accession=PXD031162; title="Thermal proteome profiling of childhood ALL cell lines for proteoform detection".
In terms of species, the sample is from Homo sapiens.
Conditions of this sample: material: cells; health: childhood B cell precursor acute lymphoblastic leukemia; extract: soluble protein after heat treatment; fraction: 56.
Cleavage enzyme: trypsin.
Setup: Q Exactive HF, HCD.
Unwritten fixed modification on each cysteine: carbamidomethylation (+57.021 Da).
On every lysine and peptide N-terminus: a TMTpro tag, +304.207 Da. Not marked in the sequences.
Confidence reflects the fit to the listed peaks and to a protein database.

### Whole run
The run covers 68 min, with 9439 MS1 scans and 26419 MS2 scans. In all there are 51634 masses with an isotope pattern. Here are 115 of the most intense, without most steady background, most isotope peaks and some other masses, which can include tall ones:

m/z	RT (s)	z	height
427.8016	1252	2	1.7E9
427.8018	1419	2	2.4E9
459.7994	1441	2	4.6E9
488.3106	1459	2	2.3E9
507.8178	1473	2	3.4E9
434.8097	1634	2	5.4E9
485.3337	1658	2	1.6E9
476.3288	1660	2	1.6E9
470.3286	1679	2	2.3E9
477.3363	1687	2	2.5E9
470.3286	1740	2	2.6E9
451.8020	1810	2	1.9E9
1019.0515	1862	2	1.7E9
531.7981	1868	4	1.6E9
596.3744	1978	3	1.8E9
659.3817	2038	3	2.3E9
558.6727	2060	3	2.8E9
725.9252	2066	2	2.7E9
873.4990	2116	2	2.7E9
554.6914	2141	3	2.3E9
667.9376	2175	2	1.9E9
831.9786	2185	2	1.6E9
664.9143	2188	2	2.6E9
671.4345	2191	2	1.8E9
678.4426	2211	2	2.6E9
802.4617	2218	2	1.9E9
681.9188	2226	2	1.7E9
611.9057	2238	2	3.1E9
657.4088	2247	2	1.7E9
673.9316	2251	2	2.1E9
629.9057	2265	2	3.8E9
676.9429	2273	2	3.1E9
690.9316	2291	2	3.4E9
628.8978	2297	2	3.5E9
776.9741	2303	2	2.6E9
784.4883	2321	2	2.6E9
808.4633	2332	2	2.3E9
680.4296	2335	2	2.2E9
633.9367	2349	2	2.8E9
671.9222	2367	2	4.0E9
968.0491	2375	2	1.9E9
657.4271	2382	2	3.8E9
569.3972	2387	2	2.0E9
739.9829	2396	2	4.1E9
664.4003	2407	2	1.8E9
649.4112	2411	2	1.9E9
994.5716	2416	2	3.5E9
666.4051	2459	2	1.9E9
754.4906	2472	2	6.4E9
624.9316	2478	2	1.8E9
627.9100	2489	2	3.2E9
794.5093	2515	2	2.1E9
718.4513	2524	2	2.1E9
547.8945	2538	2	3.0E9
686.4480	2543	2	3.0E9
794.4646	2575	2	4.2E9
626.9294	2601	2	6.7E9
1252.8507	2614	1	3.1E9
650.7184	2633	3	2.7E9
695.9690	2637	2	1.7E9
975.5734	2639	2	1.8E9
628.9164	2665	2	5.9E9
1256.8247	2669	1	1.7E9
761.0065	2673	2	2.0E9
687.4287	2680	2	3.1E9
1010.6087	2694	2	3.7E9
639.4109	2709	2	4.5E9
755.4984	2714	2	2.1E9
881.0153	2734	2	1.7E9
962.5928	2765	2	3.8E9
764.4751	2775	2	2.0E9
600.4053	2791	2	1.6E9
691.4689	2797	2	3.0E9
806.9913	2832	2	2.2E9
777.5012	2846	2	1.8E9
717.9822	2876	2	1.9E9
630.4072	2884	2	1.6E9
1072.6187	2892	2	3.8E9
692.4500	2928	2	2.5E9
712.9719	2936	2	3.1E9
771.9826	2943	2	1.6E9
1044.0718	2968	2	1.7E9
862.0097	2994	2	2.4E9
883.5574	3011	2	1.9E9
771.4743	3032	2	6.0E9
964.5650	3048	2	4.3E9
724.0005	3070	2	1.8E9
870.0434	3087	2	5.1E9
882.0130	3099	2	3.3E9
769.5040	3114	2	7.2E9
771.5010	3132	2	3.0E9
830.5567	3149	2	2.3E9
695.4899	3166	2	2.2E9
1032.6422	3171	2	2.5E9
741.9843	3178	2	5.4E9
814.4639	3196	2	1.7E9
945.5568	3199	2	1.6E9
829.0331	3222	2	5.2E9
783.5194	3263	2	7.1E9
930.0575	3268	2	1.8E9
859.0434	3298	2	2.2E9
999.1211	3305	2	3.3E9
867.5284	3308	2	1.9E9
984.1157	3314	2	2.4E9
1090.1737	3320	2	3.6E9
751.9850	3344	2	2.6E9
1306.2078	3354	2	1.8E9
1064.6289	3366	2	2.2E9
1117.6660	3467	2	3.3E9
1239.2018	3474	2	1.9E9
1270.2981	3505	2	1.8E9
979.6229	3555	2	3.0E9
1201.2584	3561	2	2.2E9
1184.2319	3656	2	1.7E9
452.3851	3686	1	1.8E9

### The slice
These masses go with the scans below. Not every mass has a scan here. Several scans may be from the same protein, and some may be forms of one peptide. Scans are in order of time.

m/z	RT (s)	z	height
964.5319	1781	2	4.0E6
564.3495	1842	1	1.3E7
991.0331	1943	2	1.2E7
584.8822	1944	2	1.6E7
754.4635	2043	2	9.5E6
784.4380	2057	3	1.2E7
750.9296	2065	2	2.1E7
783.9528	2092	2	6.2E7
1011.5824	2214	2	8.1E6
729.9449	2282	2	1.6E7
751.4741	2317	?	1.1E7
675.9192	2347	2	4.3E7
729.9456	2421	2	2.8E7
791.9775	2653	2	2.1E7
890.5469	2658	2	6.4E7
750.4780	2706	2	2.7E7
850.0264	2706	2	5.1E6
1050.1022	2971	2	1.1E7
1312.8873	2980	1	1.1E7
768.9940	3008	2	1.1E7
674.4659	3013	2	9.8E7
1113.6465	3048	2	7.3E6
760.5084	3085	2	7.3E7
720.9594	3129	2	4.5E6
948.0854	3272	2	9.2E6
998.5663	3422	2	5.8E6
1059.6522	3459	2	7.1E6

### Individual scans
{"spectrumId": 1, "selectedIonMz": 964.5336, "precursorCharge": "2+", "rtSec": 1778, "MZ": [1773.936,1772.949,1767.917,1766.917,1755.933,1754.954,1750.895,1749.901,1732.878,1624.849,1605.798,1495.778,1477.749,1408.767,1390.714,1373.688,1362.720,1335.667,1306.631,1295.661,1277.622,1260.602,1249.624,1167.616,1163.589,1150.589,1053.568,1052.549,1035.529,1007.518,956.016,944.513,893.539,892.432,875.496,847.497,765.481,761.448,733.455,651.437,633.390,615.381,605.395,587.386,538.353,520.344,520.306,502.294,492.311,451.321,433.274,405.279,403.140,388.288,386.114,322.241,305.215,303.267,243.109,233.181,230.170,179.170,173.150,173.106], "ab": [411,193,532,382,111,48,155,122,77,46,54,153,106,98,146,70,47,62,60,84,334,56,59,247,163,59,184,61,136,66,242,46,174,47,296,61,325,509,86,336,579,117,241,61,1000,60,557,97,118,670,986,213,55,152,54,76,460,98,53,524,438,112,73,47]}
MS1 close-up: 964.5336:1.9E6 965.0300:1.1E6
Match: QSLQNCQNLSK
Reliability: very strong
Peak assignments: 243.11 = internal-QN, 305.22 = cleaved tag, 403.14 = internal-QNC, 405.28 = a1, 433.27 = b1, 451.32 = y1, 492.31 = a2, 502.29 = b2-18, 520.31 = b2, 520.34 = y2-18, 538.35 = y2, 605.40 = a3, 615.38 = b3-18, 633.39 = b3, 651.44 = y3, 733.46 = a4, 761.45 = b4, 765.48 = y4, 847.50 = a5, 875.50 = b5, 893.54 = y5, 956.02 = precursor-17(2+), 1035.53 = b6, 1053.57 = y6, 1150.59 = y7-17, 1163.59 = b7, 1167.62 = y7, 1249.62 = a8, 1260.60 = b8-17, 1277.62 = b8, 1295.66 = y8, 1362.72 = a9, 1373.69 = b9-17, 1390.71 = b9, 1408.77 = y9, 1477.75 = b10, 1495.78 = y10

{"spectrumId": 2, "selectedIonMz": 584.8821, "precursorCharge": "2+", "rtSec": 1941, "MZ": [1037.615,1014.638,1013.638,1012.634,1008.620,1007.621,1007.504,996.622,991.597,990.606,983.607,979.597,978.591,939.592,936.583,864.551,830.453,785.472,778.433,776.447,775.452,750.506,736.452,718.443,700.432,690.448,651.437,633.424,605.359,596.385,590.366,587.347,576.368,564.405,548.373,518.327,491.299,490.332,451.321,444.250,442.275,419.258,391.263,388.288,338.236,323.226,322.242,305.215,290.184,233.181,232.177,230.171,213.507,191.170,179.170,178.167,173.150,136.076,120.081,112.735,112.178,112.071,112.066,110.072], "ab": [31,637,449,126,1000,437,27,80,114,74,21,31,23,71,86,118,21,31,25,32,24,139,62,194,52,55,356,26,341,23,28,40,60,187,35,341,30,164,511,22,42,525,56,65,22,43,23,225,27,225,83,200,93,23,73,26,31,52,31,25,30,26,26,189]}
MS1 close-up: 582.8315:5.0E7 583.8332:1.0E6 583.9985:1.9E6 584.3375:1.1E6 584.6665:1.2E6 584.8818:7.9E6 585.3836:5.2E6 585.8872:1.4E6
Match: no confident match

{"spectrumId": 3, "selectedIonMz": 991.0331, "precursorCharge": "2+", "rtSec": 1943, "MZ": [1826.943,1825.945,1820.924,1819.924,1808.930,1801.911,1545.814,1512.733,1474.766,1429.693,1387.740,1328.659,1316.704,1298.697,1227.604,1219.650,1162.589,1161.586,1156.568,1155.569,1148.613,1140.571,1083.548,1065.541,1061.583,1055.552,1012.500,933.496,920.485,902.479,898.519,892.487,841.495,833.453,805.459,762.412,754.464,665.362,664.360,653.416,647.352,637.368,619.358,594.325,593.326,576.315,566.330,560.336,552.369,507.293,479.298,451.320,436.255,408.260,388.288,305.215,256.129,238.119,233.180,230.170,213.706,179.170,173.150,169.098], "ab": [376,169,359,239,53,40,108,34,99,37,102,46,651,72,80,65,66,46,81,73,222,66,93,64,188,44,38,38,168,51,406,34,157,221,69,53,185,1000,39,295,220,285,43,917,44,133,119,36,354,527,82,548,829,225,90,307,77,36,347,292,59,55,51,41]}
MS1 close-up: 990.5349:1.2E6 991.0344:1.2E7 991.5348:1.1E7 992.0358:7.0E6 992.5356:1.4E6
Match: MASAPASYGSTTTK
Reliability: very strong
Peak assignments: 169.10 = internal-AP, 238.12 = internal-SAP-18, 256.13 = internal-SAP, 305.22 = cleaved tag, 408.26 = a1, 436.26 = b1, 451.32 = y1, 479.30 = a2, 507.29 = b2, 552.37 = y2, 566.33 = a3, 576.32 = b3-18, 594.33 = b3, 637.37 = a4, 647.35 = b4-18, 653.42 = y3, 665.36 = b4, 754.46 = y4, 762.41 = b5, 805.46 = a6, 833.45 = b6, 841.50 = y5, 892.49 = a7, 898.52 = y6, 902.48 = b7-18, 920.49 = b7, 1055.55 = a8, 1061.58 = y7, 1065.54 = b8-18, 1083.55 = b8, 1140.57 = b9, 1148.61 = y8, 1219.65 = y9, 1227.60 = b10, 1298.70 = y10-18, 1316.70 = y10, 1328.66 = b11, 1387.74 = y11, 1429.69 = b12, 1474.77 = y12, 1512.73 = b13-18, 1545.81 = y13

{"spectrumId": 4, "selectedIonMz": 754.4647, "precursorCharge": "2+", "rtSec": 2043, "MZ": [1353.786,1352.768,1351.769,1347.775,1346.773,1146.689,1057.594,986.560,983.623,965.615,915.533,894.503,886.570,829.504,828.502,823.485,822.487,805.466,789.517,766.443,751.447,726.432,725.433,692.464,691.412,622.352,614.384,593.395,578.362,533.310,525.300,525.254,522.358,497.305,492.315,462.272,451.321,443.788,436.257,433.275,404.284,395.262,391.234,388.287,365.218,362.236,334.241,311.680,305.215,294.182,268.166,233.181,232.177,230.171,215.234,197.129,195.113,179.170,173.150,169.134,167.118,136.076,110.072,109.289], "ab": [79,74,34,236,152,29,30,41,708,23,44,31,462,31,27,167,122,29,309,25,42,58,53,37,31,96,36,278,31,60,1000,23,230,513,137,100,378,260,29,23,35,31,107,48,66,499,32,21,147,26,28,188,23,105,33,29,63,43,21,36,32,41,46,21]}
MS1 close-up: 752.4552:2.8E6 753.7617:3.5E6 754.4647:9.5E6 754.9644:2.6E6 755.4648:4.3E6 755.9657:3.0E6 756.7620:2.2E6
Match: GYPPPVAAK
Reliability: very strong
Peak assignments: 136.08 = imm(Y), 167.12 = internal-PP-28, 169.13 = internal-PV-28, 195.11 = internal-PP, 197.13 = internal-PV, 268.17 = internal-PVA, 294.18 = internal-PPV, 305.22 = cleaved tag, 334.24 = a1, 362.24 = b1, 365.22 = internal-PPVA, 391.23 = internal-PPPV, 395.26 = y5(2+), 436.26 = internal-PPVAA, 443.79 = y6(2+), 451.32 = y1, 462.27 = internal-PPPVA, 492.32 = y7(2+), 497.31 = a2, 522.36 = y2, 525.30 = b2, 533.31 = internal-PPPVAA, 593.40 = y3, 622.35 = b3, 692.46 = y4, 789.52 = y5, 886.57 = y6, 915.53 = b6, 983.62 = y7, 986.56 = b7, 1057.59 = b8, 1146.69 = y8

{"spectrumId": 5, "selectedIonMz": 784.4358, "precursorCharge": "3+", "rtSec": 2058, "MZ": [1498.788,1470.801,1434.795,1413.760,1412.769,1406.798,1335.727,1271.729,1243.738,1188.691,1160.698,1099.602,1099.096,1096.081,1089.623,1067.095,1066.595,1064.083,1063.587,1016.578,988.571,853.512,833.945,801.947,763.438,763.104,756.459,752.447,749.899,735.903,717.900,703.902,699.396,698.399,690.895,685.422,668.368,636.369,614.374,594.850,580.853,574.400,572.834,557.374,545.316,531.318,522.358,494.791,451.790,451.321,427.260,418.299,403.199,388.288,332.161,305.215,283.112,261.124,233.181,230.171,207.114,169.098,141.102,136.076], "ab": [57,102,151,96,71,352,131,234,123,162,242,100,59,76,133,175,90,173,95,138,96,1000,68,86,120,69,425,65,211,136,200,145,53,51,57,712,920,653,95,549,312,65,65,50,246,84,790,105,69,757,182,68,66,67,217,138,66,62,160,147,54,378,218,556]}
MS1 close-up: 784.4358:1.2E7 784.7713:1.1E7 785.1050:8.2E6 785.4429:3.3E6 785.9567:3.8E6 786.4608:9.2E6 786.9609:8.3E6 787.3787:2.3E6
Match: IRPTSETVM(ox)YPAYAK
Reliability: very strong
Peak assignments: 136.08 = imm(Y), 141.10 = internal-PA-28, 169.10 = internal-PA, 261.12 = internal-YP, 305.22 = cleaved tag, 332.16 = internal-YPA, 403.20 = internal-PAYA, 418.30 = b1, 427.26 = y5(2+), 451.32 = y1, 494.79 = b6(2+), 522.36 = y2, 545.32 = b7(2+), 557.37 = b2-17, 574.40 = b2, 594.85 = b8(2+), 668.37 = b9(2+), 685.42 = y3, 749.90 = b10(2+), 756.46 = y4, 763.10 = precursor-64(3+), 763.44 = precursor-64(3+) isotope, 833.95 = b12(2+), 853.51 = y5, 988.57 = b6, 1016.58 = y6, 1089.62 = b7, 1160.70 = a8, 1188.69 = b8, 1271.73 = b9-64, 1335.73 = b9, 1434.80 = b10-64, 1470.80 = a10, 1498.79 = b10

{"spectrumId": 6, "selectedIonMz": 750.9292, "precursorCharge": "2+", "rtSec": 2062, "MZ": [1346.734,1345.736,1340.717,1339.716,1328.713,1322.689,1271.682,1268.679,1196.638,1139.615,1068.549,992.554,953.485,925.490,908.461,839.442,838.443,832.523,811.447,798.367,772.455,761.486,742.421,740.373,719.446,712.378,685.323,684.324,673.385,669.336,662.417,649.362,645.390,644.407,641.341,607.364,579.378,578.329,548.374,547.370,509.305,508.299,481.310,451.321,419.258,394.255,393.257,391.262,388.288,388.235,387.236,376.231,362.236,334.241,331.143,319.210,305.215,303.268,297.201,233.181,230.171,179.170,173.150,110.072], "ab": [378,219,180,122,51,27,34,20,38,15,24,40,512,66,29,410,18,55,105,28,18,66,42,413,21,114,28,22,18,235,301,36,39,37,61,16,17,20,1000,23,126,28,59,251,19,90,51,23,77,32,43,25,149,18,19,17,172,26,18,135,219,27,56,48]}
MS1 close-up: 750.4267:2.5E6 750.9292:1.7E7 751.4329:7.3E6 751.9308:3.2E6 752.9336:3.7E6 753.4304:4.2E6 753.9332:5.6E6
Match: GFCAVNPK
Reliability: very strong
Peak assignments: 305.22 = cleaved tag, 331.14 = internal-CAV, 334.24 = a1, 362.24 = b1, 451.32 = y1, 481.31 = a2, 509.31 = b2, 548.37 = y2, 641.34 = a3, 644.41 = y3-18, 645.39 = y3-17, 662.42 = y3, 669.34 = b3, 712.38 = a4, 740.37 = b4, 742.42 = precursor-17(2+), 761.49 = y4, 811.45 = a5, 832.52 = y5, 839.44 = b5, 925.49 = a6, 953.49 = b6, 992.55 = y6, 1139.62 = y7

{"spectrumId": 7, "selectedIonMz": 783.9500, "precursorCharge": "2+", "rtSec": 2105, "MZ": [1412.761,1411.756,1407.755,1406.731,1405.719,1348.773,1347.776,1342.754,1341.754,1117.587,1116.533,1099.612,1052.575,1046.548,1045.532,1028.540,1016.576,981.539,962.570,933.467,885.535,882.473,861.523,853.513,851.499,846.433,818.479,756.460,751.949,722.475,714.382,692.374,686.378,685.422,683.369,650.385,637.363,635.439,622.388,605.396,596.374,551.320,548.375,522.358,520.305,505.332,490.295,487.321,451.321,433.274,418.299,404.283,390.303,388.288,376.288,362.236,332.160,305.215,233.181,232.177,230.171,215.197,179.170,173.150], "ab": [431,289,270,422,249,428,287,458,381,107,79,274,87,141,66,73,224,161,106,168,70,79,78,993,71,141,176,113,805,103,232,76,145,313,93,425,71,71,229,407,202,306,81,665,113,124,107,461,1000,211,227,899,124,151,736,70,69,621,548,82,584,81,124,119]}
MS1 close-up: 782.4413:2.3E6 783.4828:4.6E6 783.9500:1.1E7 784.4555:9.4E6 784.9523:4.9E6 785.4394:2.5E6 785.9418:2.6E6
Against scan 5, the neutral mass is about 784.40 Da lighter. Shared peaks include scan 5's y1, y2, y3, y4, y5 and y6. Shifted by that mass: scan 5's b8 to 404.28 (b1 here), b9 to 551.32 (b2 here), b10 to 714.38 (b3 here).
Match: VM(ox)YPAYAK
Reliability: very strong
Peak assignments: 305.22 = cleaved tag, 332.16 = internal-YPA, 376.29 = a1, 404.28 = b1, 451.32 = y1, 487.32 = b2-64, 505.33 = y2-17, 522.36 = y2, 551.32 = b2, 650.39 = b3-64, 685.42 = y3, 714.38 = b3, 751.95 = precursor-64(2+), 756.46 = y4, 818.48 = b5-64, 853.51 = y5, 882.47 = b5, 981.54 = b6-64, 1016.58 = y6, 1045.53 = b6, 1052.58 = b7-64, 1099.61 = y7-64

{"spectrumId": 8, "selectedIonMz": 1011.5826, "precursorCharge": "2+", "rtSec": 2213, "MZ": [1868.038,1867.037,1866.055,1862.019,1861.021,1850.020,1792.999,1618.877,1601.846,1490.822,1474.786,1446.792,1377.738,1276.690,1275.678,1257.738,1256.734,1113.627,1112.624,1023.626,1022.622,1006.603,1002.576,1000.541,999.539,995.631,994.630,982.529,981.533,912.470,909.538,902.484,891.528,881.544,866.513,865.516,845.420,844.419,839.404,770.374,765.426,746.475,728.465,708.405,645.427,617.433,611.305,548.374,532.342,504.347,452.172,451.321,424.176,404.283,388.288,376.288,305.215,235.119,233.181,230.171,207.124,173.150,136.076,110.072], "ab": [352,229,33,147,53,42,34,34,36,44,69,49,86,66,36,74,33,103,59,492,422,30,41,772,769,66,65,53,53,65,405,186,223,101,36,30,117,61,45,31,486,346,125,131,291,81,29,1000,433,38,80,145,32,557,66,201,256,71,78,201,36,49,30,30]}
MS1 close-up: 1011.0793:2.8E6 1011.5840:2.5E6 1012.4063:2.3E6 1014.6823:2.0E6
Match: VQLTYLPHGCPK with an M+1 precursor
Reliability: very strong
Peak assignments: 110.07 = imm(H), 136.08 = imm(Y), 207.12 = internal-PH-28, 235.12 = internal-PH, 305.22 = cleaved tag, 376.29 = a1, 404.28 = b1, 451.32 = y1, 452.17 = internal-PHGC, 504.35 = a2, 532.34 = b2, 548.37 = y2, 617.43 = a3, 645.43 = b3, 708.41 = y3, 728.47 = b4-18, 746.48 = b4, 765.43 = y4, 881.54 = a5, 891.53 = b5-18, 902.48 = y5, 909.54 = b5, 994.63 = a6, 995.63 = a6 isotope, 999.54 = y6, 1000.54 = y6 isotope, 1002.58 = precursor-17(2+), 1022.62 = b6, 1023.63 = b6 isotope, 1112.62 = y7, 1113.63 = y7 isotope, 1256.73 = b8, 1257.74 = b8 isotope, 1275.68 = y8, 1276.69 = y8 isotope

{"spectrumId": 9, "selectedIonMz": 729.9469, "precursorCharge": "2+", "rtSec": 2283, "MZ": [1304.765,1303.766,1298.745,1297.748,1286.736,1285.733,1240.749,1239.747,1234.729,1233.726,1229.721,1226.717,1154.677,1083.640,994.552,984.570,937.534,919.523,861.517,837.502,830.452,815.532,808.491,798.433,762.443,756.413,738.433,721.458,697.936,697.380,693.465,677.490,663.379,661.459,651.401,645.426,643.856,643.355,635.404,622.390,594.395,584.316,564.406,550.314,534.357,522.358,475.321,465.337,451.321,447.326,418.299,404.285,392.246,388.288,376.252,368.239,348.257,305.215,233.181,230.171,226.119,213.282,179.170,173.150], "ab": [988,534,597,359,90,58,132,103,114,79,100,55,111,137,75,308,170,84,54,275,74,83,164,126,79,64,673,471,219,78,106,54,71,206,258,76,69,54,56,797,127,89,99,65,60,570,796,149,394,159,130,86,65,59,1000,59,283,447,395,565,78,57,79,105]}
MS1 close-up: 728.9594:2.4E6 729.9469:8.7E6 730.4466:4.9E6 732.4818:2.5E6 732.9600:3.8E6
Match: unassigned

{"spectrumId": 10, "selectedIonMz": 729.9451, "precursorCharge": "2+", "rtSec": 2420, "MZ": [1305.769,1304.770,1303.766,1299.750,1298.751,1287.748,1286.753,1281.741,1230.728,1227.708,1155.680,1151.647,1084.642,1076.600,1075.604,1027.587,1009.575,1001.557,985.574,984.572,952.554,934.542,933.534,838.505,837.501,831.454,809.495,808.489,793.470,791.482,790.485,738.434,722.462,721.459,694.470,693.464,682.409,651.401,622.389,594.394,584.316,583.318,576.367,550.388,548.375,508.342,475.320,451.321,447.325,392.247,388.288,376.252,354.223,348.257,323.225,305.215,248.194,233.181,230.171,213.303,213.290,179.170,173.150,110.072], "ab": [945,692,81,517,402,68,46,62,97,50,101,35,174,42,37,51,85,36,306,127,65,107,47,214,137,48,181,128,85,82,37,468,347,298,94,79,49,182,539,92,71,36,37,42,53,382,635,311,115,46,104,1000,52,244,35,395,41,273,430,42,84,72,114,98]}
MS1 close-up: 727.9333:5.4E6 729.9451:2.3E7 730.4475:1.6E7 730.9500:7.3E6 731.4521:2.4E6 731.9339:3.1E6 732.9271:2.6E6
Match: AVFVSE(me)GK
Reliability: strong
Peak assignments: 305.22 = cleaved tag, 348.26 = a1, 376.25 = b1, 447.33 = a2, 451.32 = y1, 475.32 = b2, 508.34 = y2, 594.39 = a3, 622.39 = b3, 651.40 = y3, 693.46 = a4, 721.46 = b4, 738.43 = y4, 790.49 = b5-18, 808.49 = b5, 837.50 = y5, 933.53 = b6-18, 984.57 = y6

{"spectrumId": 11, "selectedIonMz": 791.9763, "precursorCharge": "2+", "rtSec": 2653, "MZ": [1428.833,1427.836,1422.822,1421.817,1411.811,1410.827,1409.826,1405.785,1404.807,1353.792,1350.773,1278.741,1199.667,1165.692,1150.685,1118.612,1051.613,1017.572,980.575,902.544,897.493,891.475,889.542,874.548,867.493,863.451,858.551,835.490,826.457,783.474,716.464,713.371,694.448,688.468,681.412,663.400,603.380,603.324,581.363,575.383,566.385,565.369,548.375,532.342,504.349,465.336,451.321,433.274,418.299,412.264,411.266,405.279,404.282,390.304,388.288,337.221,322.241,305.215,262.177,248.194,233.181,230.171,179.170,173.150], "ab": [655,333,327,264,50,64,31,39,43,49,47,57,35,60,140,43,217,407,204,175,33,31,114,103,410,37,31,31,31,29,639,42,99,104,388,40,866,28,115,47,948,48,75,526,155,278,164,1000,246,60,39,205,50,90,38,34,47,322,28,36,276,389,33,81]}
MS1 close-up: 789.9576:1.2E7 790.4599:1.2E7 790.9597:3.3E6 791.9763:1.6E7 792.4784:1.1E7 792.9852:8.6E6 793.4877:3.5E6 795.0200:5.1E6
Match: unassigned

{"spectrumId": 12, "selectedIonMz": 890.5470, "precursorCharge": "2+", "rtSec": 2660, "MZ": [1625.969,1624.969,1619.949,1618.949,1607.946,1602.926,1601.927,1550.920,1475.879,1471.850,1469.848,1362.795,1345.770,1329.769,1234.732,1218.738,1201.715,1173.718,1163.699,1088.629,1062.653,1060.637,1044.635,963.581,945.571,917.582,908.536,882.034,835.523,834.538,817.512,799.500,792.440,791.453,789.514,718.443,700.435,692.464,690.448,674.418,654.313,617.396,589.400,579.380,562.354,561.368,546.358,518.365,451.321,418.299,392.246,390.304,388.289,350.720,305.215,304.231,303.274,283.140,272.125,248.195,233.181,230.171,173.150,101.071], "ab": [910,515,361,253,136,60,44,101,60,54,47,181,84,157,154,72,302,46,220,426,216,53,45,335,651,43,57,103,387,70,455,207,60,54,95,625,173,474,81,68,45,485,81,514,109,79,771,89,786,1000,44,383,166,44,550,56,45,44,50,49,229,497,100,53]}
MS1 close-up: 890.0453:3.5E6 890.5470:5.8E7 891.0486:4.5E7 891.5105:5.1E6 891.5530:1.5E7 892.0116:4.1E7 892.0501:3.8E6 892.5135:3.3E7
Match: LQATVQE(me)LQK
Reliability: strong
Peak assignments: 101.07 = imm(Q), 272.13 = internal-QE(me), 305.22 = cleaved tag, 390.30 = a1, 418.30 = b1, 451.32 = y1, 518.37 = a2, 546.36 = b2, 561.37 = y2-18, 562.35 = y2-17, 579.38 = y2, 589.40 = a3, 617.40 = b3, 690.45 = a4, 692.46 = y3, 700.44 = b4-18, 718.44 = b4, 789.51 = a5, 799.50 = b5-18, 817.51 = b5, 835.52 = y4, 882.03 = precursor-17(2+), 945.57 = b6, 963.58 = y5, 1044.64 = y6-18, 1060.64 = a7, 1062.65 = y6, 1088.63 = b7, 1163.70 = y7, 1173.72 = a8, 1201.72 = b8, 1234.73 = y8, 1329.77 = b9, 1345.77 = y9-17, 1362.80 = y9

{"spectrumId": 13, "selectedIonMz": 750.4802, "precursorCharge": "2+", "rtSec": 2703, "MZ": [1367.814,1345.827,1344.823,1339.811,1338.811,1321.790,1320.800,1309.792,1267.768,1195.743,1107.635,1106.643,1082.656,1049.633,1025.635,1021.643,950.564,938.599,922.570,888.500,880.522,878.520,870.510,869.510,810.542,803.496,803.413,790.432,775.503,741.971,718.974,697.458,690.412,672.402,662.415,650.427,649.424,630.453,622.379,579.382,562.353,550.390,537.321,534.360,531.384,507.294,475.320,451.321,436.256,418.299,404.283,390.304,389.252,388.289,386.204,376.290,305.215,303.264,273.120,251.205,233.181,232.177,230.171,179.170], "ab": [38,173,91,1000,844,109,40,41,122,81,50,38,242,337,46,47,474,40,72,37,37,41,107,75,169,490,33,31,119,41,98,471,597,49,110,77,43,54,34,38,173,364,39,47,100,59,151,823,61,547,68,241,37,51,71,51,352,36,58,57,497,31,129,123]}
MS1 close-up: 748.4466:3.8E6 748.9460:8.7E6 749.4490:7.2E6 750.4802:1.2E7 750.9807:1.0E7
Match: LGSQIFVK
Reliability: very strong
Peak assignments: 273.12 = internal-GSQ, 305.22 = cleaved tag, 386.20 = internal-GSQI, 390.30 = a1, 418.30 = b1, 451.32 = y1, 475.32 = b2, 534.36 = a3, 550.39 = y2, 562.35 = b3, 662.42 = a4, 672.40 = b4-18, 690.41 = b4, 697.46 = y3, 775.50 = a5, 803.50 = b5, 810.54 = y4, 922.57 = a6, 938.60 = y5, 950.56 = b6, 1021.64 = a7, 1025.64 = y6, 1049.63 = b7, 1082.66 = y7

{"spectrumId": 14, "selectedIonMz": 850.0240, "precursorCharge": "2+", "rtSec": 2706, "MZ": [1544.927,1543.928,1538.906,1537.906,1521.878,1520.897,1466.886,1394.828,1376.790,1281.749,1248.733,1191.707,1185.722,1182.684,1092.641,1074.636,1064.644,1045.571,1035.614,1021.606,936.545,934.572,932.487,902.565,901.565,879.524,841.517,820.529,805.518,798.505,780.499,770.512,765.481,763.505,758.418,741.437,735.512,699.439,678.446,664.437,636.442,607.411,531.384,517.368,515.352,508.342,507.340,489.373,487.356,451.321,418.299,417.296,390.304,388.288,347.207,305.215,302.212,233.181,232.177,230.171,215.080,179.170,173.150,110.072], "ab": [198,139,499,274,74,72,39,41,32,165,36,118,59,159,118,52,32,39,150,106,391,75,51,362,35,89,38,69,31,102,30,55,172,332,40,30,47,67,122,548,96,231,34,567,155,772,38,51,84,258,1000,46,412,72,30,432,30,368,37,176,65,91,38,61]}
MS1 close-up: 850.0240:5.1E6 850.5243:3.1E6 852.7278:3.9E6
Match: IVFVGNSAVGK
Reliability: very strong
Peak assignments: 305.22 = cleaved tag, 390.30 = a1, 418.30 = b1, 451.32 = y1, 489.37 = a2, 508.34 = y2, 517.37 = b2, 607.41 = y3, 636.44 = a3, 664.44 = b3, 678.45 = y4, 735.51 = a4, 763.51 = b4, 765.48 = y5, 820.53 = b5, 841.52 = precursor-17(2+), 879.52 = y6, 934.57 = b6, 936.55 = y7, 1021.61 = b7, 1035.61 = y8, 1064.64 = a8, 1074.64 = b8-18, 1092.64 = b8, 1182.68 = y9, 1191.71 = b9, 1248.73 = b10, 1281.75 = y10

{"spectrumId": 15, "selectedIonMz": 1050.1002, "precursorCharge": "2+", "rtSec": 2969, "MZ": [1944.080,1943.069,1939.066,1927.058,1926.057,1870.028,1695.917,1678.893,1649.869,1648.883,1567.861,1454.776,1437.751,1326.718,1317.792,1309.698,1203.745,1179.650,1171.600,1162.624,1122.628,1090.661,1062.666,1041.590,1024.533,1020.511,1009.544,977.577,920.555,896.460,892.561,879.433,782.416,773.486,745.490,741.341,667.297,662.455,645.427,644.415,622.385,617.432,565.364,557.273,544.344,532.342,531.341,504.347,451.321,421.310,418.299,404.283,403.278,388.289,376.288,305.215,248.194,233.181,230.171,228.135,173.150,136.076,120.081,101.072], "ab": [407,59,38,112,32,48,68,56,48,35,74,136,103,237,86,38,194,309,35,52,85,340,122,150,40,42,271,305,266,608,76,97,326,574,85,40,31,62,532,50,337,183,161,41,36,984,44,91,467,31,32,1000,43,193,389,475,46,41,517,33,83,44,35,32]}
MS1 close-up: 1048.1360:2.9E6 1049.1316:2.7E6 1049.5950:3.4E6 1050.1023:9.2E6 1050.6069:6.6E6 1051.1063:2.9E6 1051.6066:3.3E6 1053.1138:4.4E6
Match: VQIQFGLINCGNK
Reliability: very strong
Peak assignments: 101.07 = imm(Q), 120.08 = imm(F), 228.14 = internal-IN, 305.22 = cleaved tag, 376.29 = a1, 404.28 = b1, 451.32 = y1, 504.35 = a2, 532.34 = b2, 565.36 = y2, 617.43 = a3, 622.39 = y3, 645.43 = b3, 745.49 = a4, 773.49 = b4, 782.42 = y4, 879.43 = y5-17, 892.56 = a5, 896.46 = y5, 920.56 = b5, 977.58 = b6, 1009.54 = y6, 1041.59 = precursor-17(2+), 1062.67 = a7, 1090.66 = b7, 1122.63 = y7, 1162.62 = y8-17, 1179.65 = y8, 1203.75 = b8, 1309.70 = y9-17, 1317.79 = b9, 1326.72 = y9, 1437.75 = y10-17, 1454.78 = y10, 1567.86 = y11, 1648.88 = b12, 1678.89 = y12-17, 1695.92 = y12

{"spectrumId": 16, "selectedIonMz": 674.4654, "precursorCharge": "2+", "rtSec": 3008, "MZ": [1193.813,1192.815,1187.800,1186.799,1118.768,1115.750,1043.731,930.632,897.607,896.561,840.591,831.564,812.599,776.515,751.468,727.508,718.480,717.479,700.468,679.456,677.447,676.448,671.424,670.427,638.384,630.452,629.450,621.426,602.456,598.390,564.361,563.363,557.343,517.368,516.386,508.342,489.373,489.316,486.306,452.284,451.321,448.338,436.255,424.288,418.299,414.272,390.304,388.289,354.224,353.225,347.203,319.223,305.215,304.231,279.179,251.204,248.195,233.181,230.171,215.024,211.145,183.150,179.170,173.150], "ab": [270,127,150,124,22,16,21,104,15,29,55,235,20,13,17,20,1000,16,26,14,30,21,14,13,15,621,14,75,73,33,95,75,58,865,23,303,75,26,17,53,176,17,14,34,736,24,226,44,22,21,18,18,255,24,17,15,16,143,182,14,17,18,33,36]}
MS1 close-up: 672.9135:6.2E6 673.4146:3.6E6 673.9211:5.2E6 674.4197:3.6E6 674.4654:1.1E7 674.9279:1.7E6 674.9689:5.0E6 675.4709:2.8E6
Match: LVLPLGK
Reliability: very strong
Peak assignments: 183.15 = internal-LP-28, 211.15 = internal-LP, 305.22 = cleaved tag, 390.30 = a1, 418.30 = b1, 451.32 = y1, 489.37 = a2, 508.34 = y2, 517.37 = b2, 602.46 = a3, 621.43 = y3, 630.45 = b3, 700.47 = y4-18, 718.48 = y4, 727.51 = b4, 812.60 = a5, 831.56 = y5, 840.59 = b5, 897.61 = b6, 930.63 = y6

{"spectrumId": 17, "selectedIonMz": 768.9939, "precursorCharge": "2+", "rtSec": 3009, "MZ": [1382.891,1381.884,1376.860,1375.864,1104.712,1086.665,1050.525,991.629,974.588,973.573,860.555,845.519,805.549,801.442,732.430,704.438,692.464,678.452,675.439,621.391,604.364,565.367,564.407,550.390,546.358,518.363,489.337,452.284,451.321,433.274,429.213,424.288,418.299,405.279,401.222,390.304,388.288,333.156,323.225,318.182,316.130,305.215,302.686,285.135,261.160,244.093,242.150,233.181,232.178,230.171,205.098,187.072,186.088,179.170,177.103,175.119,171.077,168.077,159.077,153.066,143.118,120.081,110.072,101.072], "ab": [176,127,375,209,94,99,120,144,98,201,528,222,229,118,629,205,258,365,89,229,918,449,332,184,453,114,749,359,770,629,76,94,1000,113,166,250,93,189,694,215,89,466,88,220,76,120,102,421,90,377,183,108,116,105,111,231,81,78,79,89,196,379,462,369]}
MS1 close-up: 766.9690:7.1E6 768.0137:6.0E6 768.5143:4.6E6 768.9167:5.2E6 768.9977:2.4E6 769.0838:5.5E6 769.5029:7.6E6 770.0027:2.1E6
Match: QLWLQLK
Reliability: very strong
Peak assignments: 101.07 = imm(Q), 305.22 = cleaved tag, 405.28 = a1, 433.27 = b1, 451.32 = y1, 518.36 = a2, 546.36 = b2, 564.41 = y2, 675.44 = y3-17, 692.46 = y3, 704.44 = a3, 805.55 = y4, 845.52 = b4, 973.57 = b5, 991.63 = y5, 1086.67 = b6, 1104.71 = y6

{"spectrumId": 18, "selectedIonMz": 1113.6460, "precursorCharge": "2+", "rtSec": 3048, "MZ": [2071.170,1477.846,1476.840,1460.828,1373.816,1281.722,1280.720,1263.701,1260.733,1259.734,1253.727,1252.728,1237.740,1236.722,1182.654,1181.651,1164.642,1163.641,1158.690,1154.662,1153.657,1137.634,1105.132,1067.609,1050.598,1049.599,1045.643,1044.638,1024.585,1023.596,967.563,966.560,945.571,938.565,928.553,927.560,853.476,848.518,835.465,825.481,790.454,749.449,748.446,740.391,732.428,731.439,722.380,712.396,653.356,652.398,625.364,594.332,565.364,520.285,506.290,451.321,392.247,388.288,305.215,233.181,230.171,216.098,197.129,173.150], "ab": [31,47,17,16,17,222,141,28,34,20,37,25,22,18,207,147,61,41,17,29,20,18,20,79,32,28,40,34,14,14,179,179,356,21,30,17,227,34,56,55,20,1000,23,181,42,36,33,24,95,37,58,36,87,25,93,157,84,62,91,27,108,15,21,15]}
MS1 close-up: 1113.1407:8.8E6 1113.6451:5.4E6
Match: SNFSLLTNVPVPSNK with an M+1 precursor
Reliability: very strong
Peak assignments: 197.13 = internal-VP, 216.10 = internal-TN, 305.22 = cleaved tag, 392.25 = b1, 451.32 = y1, 506.29 = b2, 565.36 = y2, 625.36 = a3, 652.40 = y3, 653.36 = b3, 712.40 = a4, 722.38 = b4-18, 731.44 = y4-18, 732.43 = y4-17, 740.39 = b4, 749.45 = y4, 825.48 = a5, 835.47 = b5-18, 848.52 = y5, 853.48 = b5, 927.56 = y6-18, 938.57 = a6, 945.57 = y6, 966.56 = b6, 967.56 = b6 isotope, 1044.64 = y7, 1045.64 = y7 isotope, 1049.60 = b7-18, 1050.60 = b7-18 isotope, 1067.61 = b7, 1153.66 = a8, 1154.66 = a8 isotope, 1158.69 = y8, 1163.64 = b8-18, 1164.64 = b8-18 isotope, 1181.65 = b8, 1182.65 = b8 isotope, 1252.73 = a9, 1253.73 = a9 isotope, 1259.73 = y9, 1260.73 = y9 isotope, 1263.70 = b9-17, 1280.72 = b9, 1281.72 = b9 isotope, 1476.84 = b11, 1477.85 = b11 isotope

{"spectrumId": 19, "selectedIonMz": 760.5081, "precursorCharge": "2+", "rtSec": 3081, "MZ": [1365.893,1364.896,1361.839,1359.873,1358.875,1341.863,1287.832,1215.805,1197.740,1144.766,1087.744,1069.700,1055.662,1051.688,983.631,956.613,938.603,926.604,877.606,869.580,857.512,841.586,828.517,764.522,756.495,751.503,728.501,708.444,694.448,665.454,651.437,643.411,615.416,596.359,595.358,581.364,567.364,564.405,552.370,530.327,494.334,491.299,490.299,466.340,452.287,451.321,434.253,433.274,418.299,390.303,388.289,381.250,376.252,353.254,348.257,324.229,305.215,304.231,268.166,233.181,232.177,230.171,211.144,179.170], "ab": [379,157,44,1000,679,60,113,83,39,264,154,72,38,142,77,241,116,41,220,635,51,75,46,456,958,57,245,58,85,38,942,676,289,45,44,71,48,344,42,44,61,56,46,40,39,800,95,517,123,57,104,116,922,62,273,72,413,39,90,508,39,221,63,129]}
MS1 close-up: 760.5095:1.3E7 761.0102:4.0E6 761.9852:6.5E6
Match: AGPLLISLK
Reliability: very strong
Peak assignments: 211.14 = internal-PL, 268.17 = internal-GPL, 305.22 = cleaved tag, 324.23 = internal-PLL, 348.26 = a1, 376.25 = b1, 381.25 = internal-GPLL, 433.27 = b2, 451.32 = y1, 530.33 = b3, 564.41 = y2, 615.42 = a4, 643.41 = b4, 651.44 = y3, 728.50 = a5, 751.50 = precursor-18(2+), 756.50 = b5, 764.52 = y4, 841.59 = a6, 869.58 = b6, 877.61 = y5, 938.60 = b7-18, 956.61 = b7, 1051.69 = b8-18, 1069.70 = b8, 1087.74 = y7, 1144.77 = y8

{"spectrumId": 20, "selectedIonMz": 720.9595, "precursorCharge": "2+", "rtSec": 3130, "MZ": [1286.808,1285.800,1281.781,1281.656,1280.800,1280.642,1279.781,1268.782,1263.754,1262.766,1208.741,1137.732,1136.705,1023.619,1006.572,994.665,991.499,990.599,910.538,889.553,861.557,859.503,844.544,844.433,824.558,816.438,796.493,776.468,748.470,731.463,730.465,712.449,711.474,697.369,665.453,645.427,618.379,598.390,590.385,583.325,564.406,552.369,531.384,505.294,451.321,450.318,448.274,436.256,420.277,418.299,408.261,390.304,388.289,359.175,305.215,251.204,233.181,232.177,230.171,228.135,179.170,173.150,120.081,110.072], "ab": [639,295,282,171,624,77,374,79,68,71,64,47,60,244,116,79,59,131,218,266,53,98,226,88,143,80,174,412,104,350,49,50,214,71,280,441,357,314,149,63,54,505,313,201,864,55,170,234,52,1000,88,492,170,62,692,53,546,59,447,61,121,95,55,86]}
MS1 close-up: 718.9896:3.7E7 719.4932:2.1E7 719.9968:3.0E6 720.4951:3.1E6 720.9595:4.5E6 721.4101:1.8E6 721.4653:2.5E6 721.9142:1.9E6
Match: ILNMLTK
Reliability: very strong
Peak assignments: 305.22 = cleaved tag, 359.18 = internal-LNM, 390.30 = a1, 418.30 = b1, 451.32 = y1, 531.38 = b2, 552.37 = y2, 645.43 = b3, 665.45 = y3, 712.45 = precursor-17(2+), 748.47 = a4, 776.47 = b4, 796.49 = y4, 861.56 = a5, 889.55 = b5, 910.54 = y5, 990.60 = b6, 1023.62 = y6

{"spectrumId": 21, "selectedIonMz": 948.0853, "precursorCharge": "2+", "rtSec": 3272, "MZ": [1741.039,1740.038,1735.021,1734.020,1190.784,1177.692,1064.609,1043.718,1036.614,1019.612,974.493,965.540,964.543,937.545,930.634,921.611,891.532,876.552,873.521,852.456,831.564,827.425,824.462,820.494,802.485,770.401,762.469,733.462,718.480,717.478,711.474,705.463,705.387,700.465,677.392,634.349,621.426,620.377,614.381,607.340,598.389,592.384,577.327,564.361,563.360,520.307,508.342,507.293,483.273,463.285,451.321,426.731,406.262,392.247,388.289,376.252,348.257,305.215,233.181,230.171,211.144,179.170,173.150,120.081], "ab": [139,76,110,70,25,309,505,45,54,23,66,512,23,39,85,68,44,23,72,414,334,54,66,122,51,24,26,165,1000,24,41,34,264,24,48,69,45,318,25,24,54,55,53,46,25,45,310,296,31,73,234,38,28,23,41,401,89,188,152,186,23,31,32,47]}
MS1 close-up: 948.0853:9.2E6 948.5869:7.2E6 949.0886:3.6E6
Compared with scan 16, the neutral mass is about 547.24 Da heavier. The peaks in common include that scan's y1, y2, y3, y4, y5 and y6. Shifted by that mass: scan 16's b1 to 965.54 (b8 here), b2 to 1064.61 (b9 here), b3 to 1177.69 (b10 here).
Match: ASGGGAFLVLPLGK
Reliability: very strong
Peak assignments: 120.08 = imm(F), 211.14 = internal-LP, 305.22 = cleaved tag, 348.26 = a1, 376.25 = b1, 451.32 = y1, 463.29 = b2, 508.34 = y2, 520.31 = b3, 577.33 = b4, 621.43 = y3, 634.35 = b5, 677.39 = a6, 700.47 = y4-18, 705.39 = b6, 718.48 = y4, 824.46 = a7, 831.56 = y5, 852.46 = b7, 930.63 = y6, 937.55 = a8, 965.54 = b8, 1036.61 = a9, 1043.72 = y7, 1064.61 = b9, 1177.69 = b10, 1190.78 = y8

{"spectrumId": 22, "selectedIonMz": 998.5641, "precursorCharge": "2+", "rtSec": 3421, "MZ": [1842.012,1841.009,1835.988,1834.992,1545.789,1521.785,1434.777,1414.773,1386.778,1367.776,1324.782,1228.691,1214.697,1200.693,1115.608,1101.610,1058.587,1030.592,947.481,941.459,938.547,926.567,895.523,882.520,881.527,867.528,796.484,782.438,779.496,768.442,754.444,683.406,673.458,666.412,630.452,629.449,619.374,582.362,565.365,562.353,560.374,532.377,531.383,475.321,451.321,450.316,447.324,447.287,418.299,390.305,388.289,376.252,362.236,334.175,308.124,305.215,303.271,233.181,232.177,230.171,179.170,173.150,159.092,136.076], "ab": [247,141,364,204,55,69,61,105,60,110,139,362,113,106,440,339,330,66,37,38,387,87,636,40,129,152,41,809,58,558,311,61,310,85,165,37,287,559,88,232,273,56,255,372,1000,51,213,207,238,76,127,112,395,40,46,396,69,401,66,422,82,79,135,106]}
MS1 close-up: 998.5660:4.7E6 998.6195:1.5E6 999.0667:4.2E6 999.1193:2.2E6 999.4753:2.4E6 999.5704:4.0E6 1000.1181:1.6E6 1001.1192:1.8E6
Match: GISGYIYGLWMK
Reliability: very strong
Peak assignments: 136.08 = imm(Y), 159.09 = imm(W), 305.22 = cleaved tag, 308.12 = internal-SGY, 334.18 = internal-GYI, 362.24 = b1, 447.32 = a2, 451.32 = y1, 475.32 = b2, 562.35 = b3, 582.36 = y2, 619.37 = b4, 754.44 = a5, 768.44 = y3, 782.44 = b5, 867.53 = a6, 881.53 = y4, 895.52 = b6, 938.55 = y5, 1030.59 = a7, 1058.59 = b7, 1101.61 = y6, 1115.61 = b8, 1200.69 = a9, 1214.70 = y7, 1228.69 = b9, 1386.78 = a10, 1414.77 = b10, 1434.78 = y9
Probably mixed in: AAILPTSIFLTNK (2+, m/z 999.12): 447.29 = b2, 560.37 = b3, 565.37 = y2, 666.41 = y3, 673.46 = b4, 779.50 = y4, 926.57 = y5, 1324.78 = y9

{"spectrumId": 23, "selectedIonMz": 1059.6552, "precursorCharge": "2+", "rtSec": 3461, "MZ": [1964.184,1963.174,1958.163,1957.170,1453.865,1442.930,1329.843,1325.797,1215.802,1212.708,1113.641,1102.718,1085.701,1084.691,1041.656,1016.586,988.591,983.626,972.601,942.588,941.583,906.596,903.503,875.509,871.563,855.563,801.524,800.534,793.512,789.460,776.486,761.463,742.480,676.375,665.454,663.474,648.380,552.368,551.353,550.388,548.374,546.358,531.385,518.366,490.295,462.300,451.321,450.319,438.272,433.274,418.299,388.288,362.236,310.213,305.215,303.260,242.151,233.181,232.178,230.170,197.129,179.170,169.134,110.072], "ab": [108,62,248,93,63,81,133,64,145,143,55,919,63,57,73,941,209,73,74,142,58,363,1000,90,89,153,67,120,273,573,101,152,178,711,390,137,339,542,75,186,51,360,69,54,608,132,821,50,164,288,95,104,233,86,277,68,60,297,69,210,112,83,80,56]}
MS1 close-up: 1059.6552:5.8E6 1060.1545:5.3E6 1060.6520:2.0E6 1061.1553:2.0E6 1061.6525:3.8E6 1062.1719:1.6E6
Match: GQWINLPVLQLTK
Reliability: very strong
Peak assignments: 169.13 = internal-PV-28, 197.13 = internal-PV, 242.15 = internal-LQ, 305.22 = cleaved tag, 310.21 = internal-LPV, 362.24 = b1, 438.27 = internal-INLP, 451.32 = y1, 462.30 = a2, 490.30 = b2, 551.35 = internal-PVLQL, 552.37 = y2, 648.38 = a3, 665.45 = y3, 676.38 = b3, 761.46 = a4, 776.49 = y4-17, 789.46 = b4, 793.51 = y4, 875.51 = a5, 903.50 = b5, 906.60 = y5, 988.59 = a6, 1016.59 = b6, 1085.70 = y7-17, 1102.72 = y7, 1113.64 = b7, 1212.71 = b8, 1215.80 = y8, 1325.80 = b9, 1329.84 = y9, 1442.93 = y10

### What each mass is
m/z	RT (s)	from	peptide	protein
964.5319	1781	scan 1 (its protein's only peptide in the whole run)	QSLQNCQNLSK	CCDC88A (rests on one peptide)
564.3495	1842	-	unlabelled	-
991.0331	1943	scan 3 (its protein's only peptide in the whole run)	MASAPASYGSTTTK	SCFD1 (rests on one peptide)
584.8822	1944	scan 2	unlabelled	-
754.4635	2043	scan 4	GYPPPVAAK	TJP2
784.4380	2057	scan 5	IRPTSETVM(ox)YPAYAK	EPRS1
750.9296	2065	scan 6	GFCAVNPK	CORO1A
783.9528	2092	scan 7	VM(ox)YPAYAK	EPRS1
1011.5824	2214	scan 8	VQLTYLPHGCPK with an M+1 precursor	PPIP5K2
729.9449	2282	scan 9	unlabelled	-
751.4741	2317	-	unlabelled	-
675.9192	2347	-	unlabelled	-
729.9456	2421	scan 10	AVFVSE(me)GK	CORO1A
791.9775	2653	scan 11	unlabelled	-
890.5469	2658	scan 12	LQATVQE(me)LQK	CORO1A
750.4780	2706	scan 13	LGSQIFVK	TJP2
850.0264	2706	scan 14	IVFVGNSAVGK	CRACR2A
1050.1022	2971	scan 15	VQIQFGLINCGNK	FSCN1
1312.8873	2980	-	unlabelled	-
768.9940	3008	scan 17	QLWLQLK	CRACR2A
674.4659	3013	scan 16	LVLPLGK	CORO1A (or a close relative)
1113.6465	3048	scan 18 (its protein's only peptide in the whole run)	SNFSLLTNVPVPSNK with an M+1 precursor	PDE4A (rests on one peptide)
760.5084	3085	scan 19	AGPLLISLK	CORO1A
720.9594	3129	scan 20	ILNMLTK	TAF2
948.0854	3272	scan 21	ASGGGAFLVLPLGK	CORO1A
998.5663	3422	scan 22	GISGYIYGLWMK	TAF2
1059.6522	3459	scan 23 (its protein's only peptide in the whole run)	GQWINLPVLQLTK	AAAS (rests on one peptide)

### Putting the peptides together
- Scans 4 and 13: 2 peptides of Tight junction protein 2 (TJP2, Q9UDY2). These scans cover residues 323-330 and 1034-1042 of its 1190 residues.
- Scans 5 and 7: 2 peptides of Bifunctional glutamate/proline--tRNA ligase (EPRS1, P07814). These scans cover residues 1118-1132 of its 1512 residues.
- Scans 6, 10, 12, 16, 19 and 21: 6 peptides of Coronin-1A (CORO1A, P31146). These scans cover residues 38-45, 53-66, 226-233, 385-393 and 440-449 of its 461 residues. 1 of the peptides could also come from a close relative.
- Scans 14 and 17: 2 peptides of EF-hand calcium-binding domain-containing protein 4B (CRACR2A, Q9BSW2). These scans cover residues 181-187 and 548-558 of its 731 residues.
- Scans 20 and 22: 2 peptides of Transcription initiation factor TFIID subunit 2 (TAF2, Q6P1X5). These scans cover residues 372-383 and 926-932 of its 1199 residues.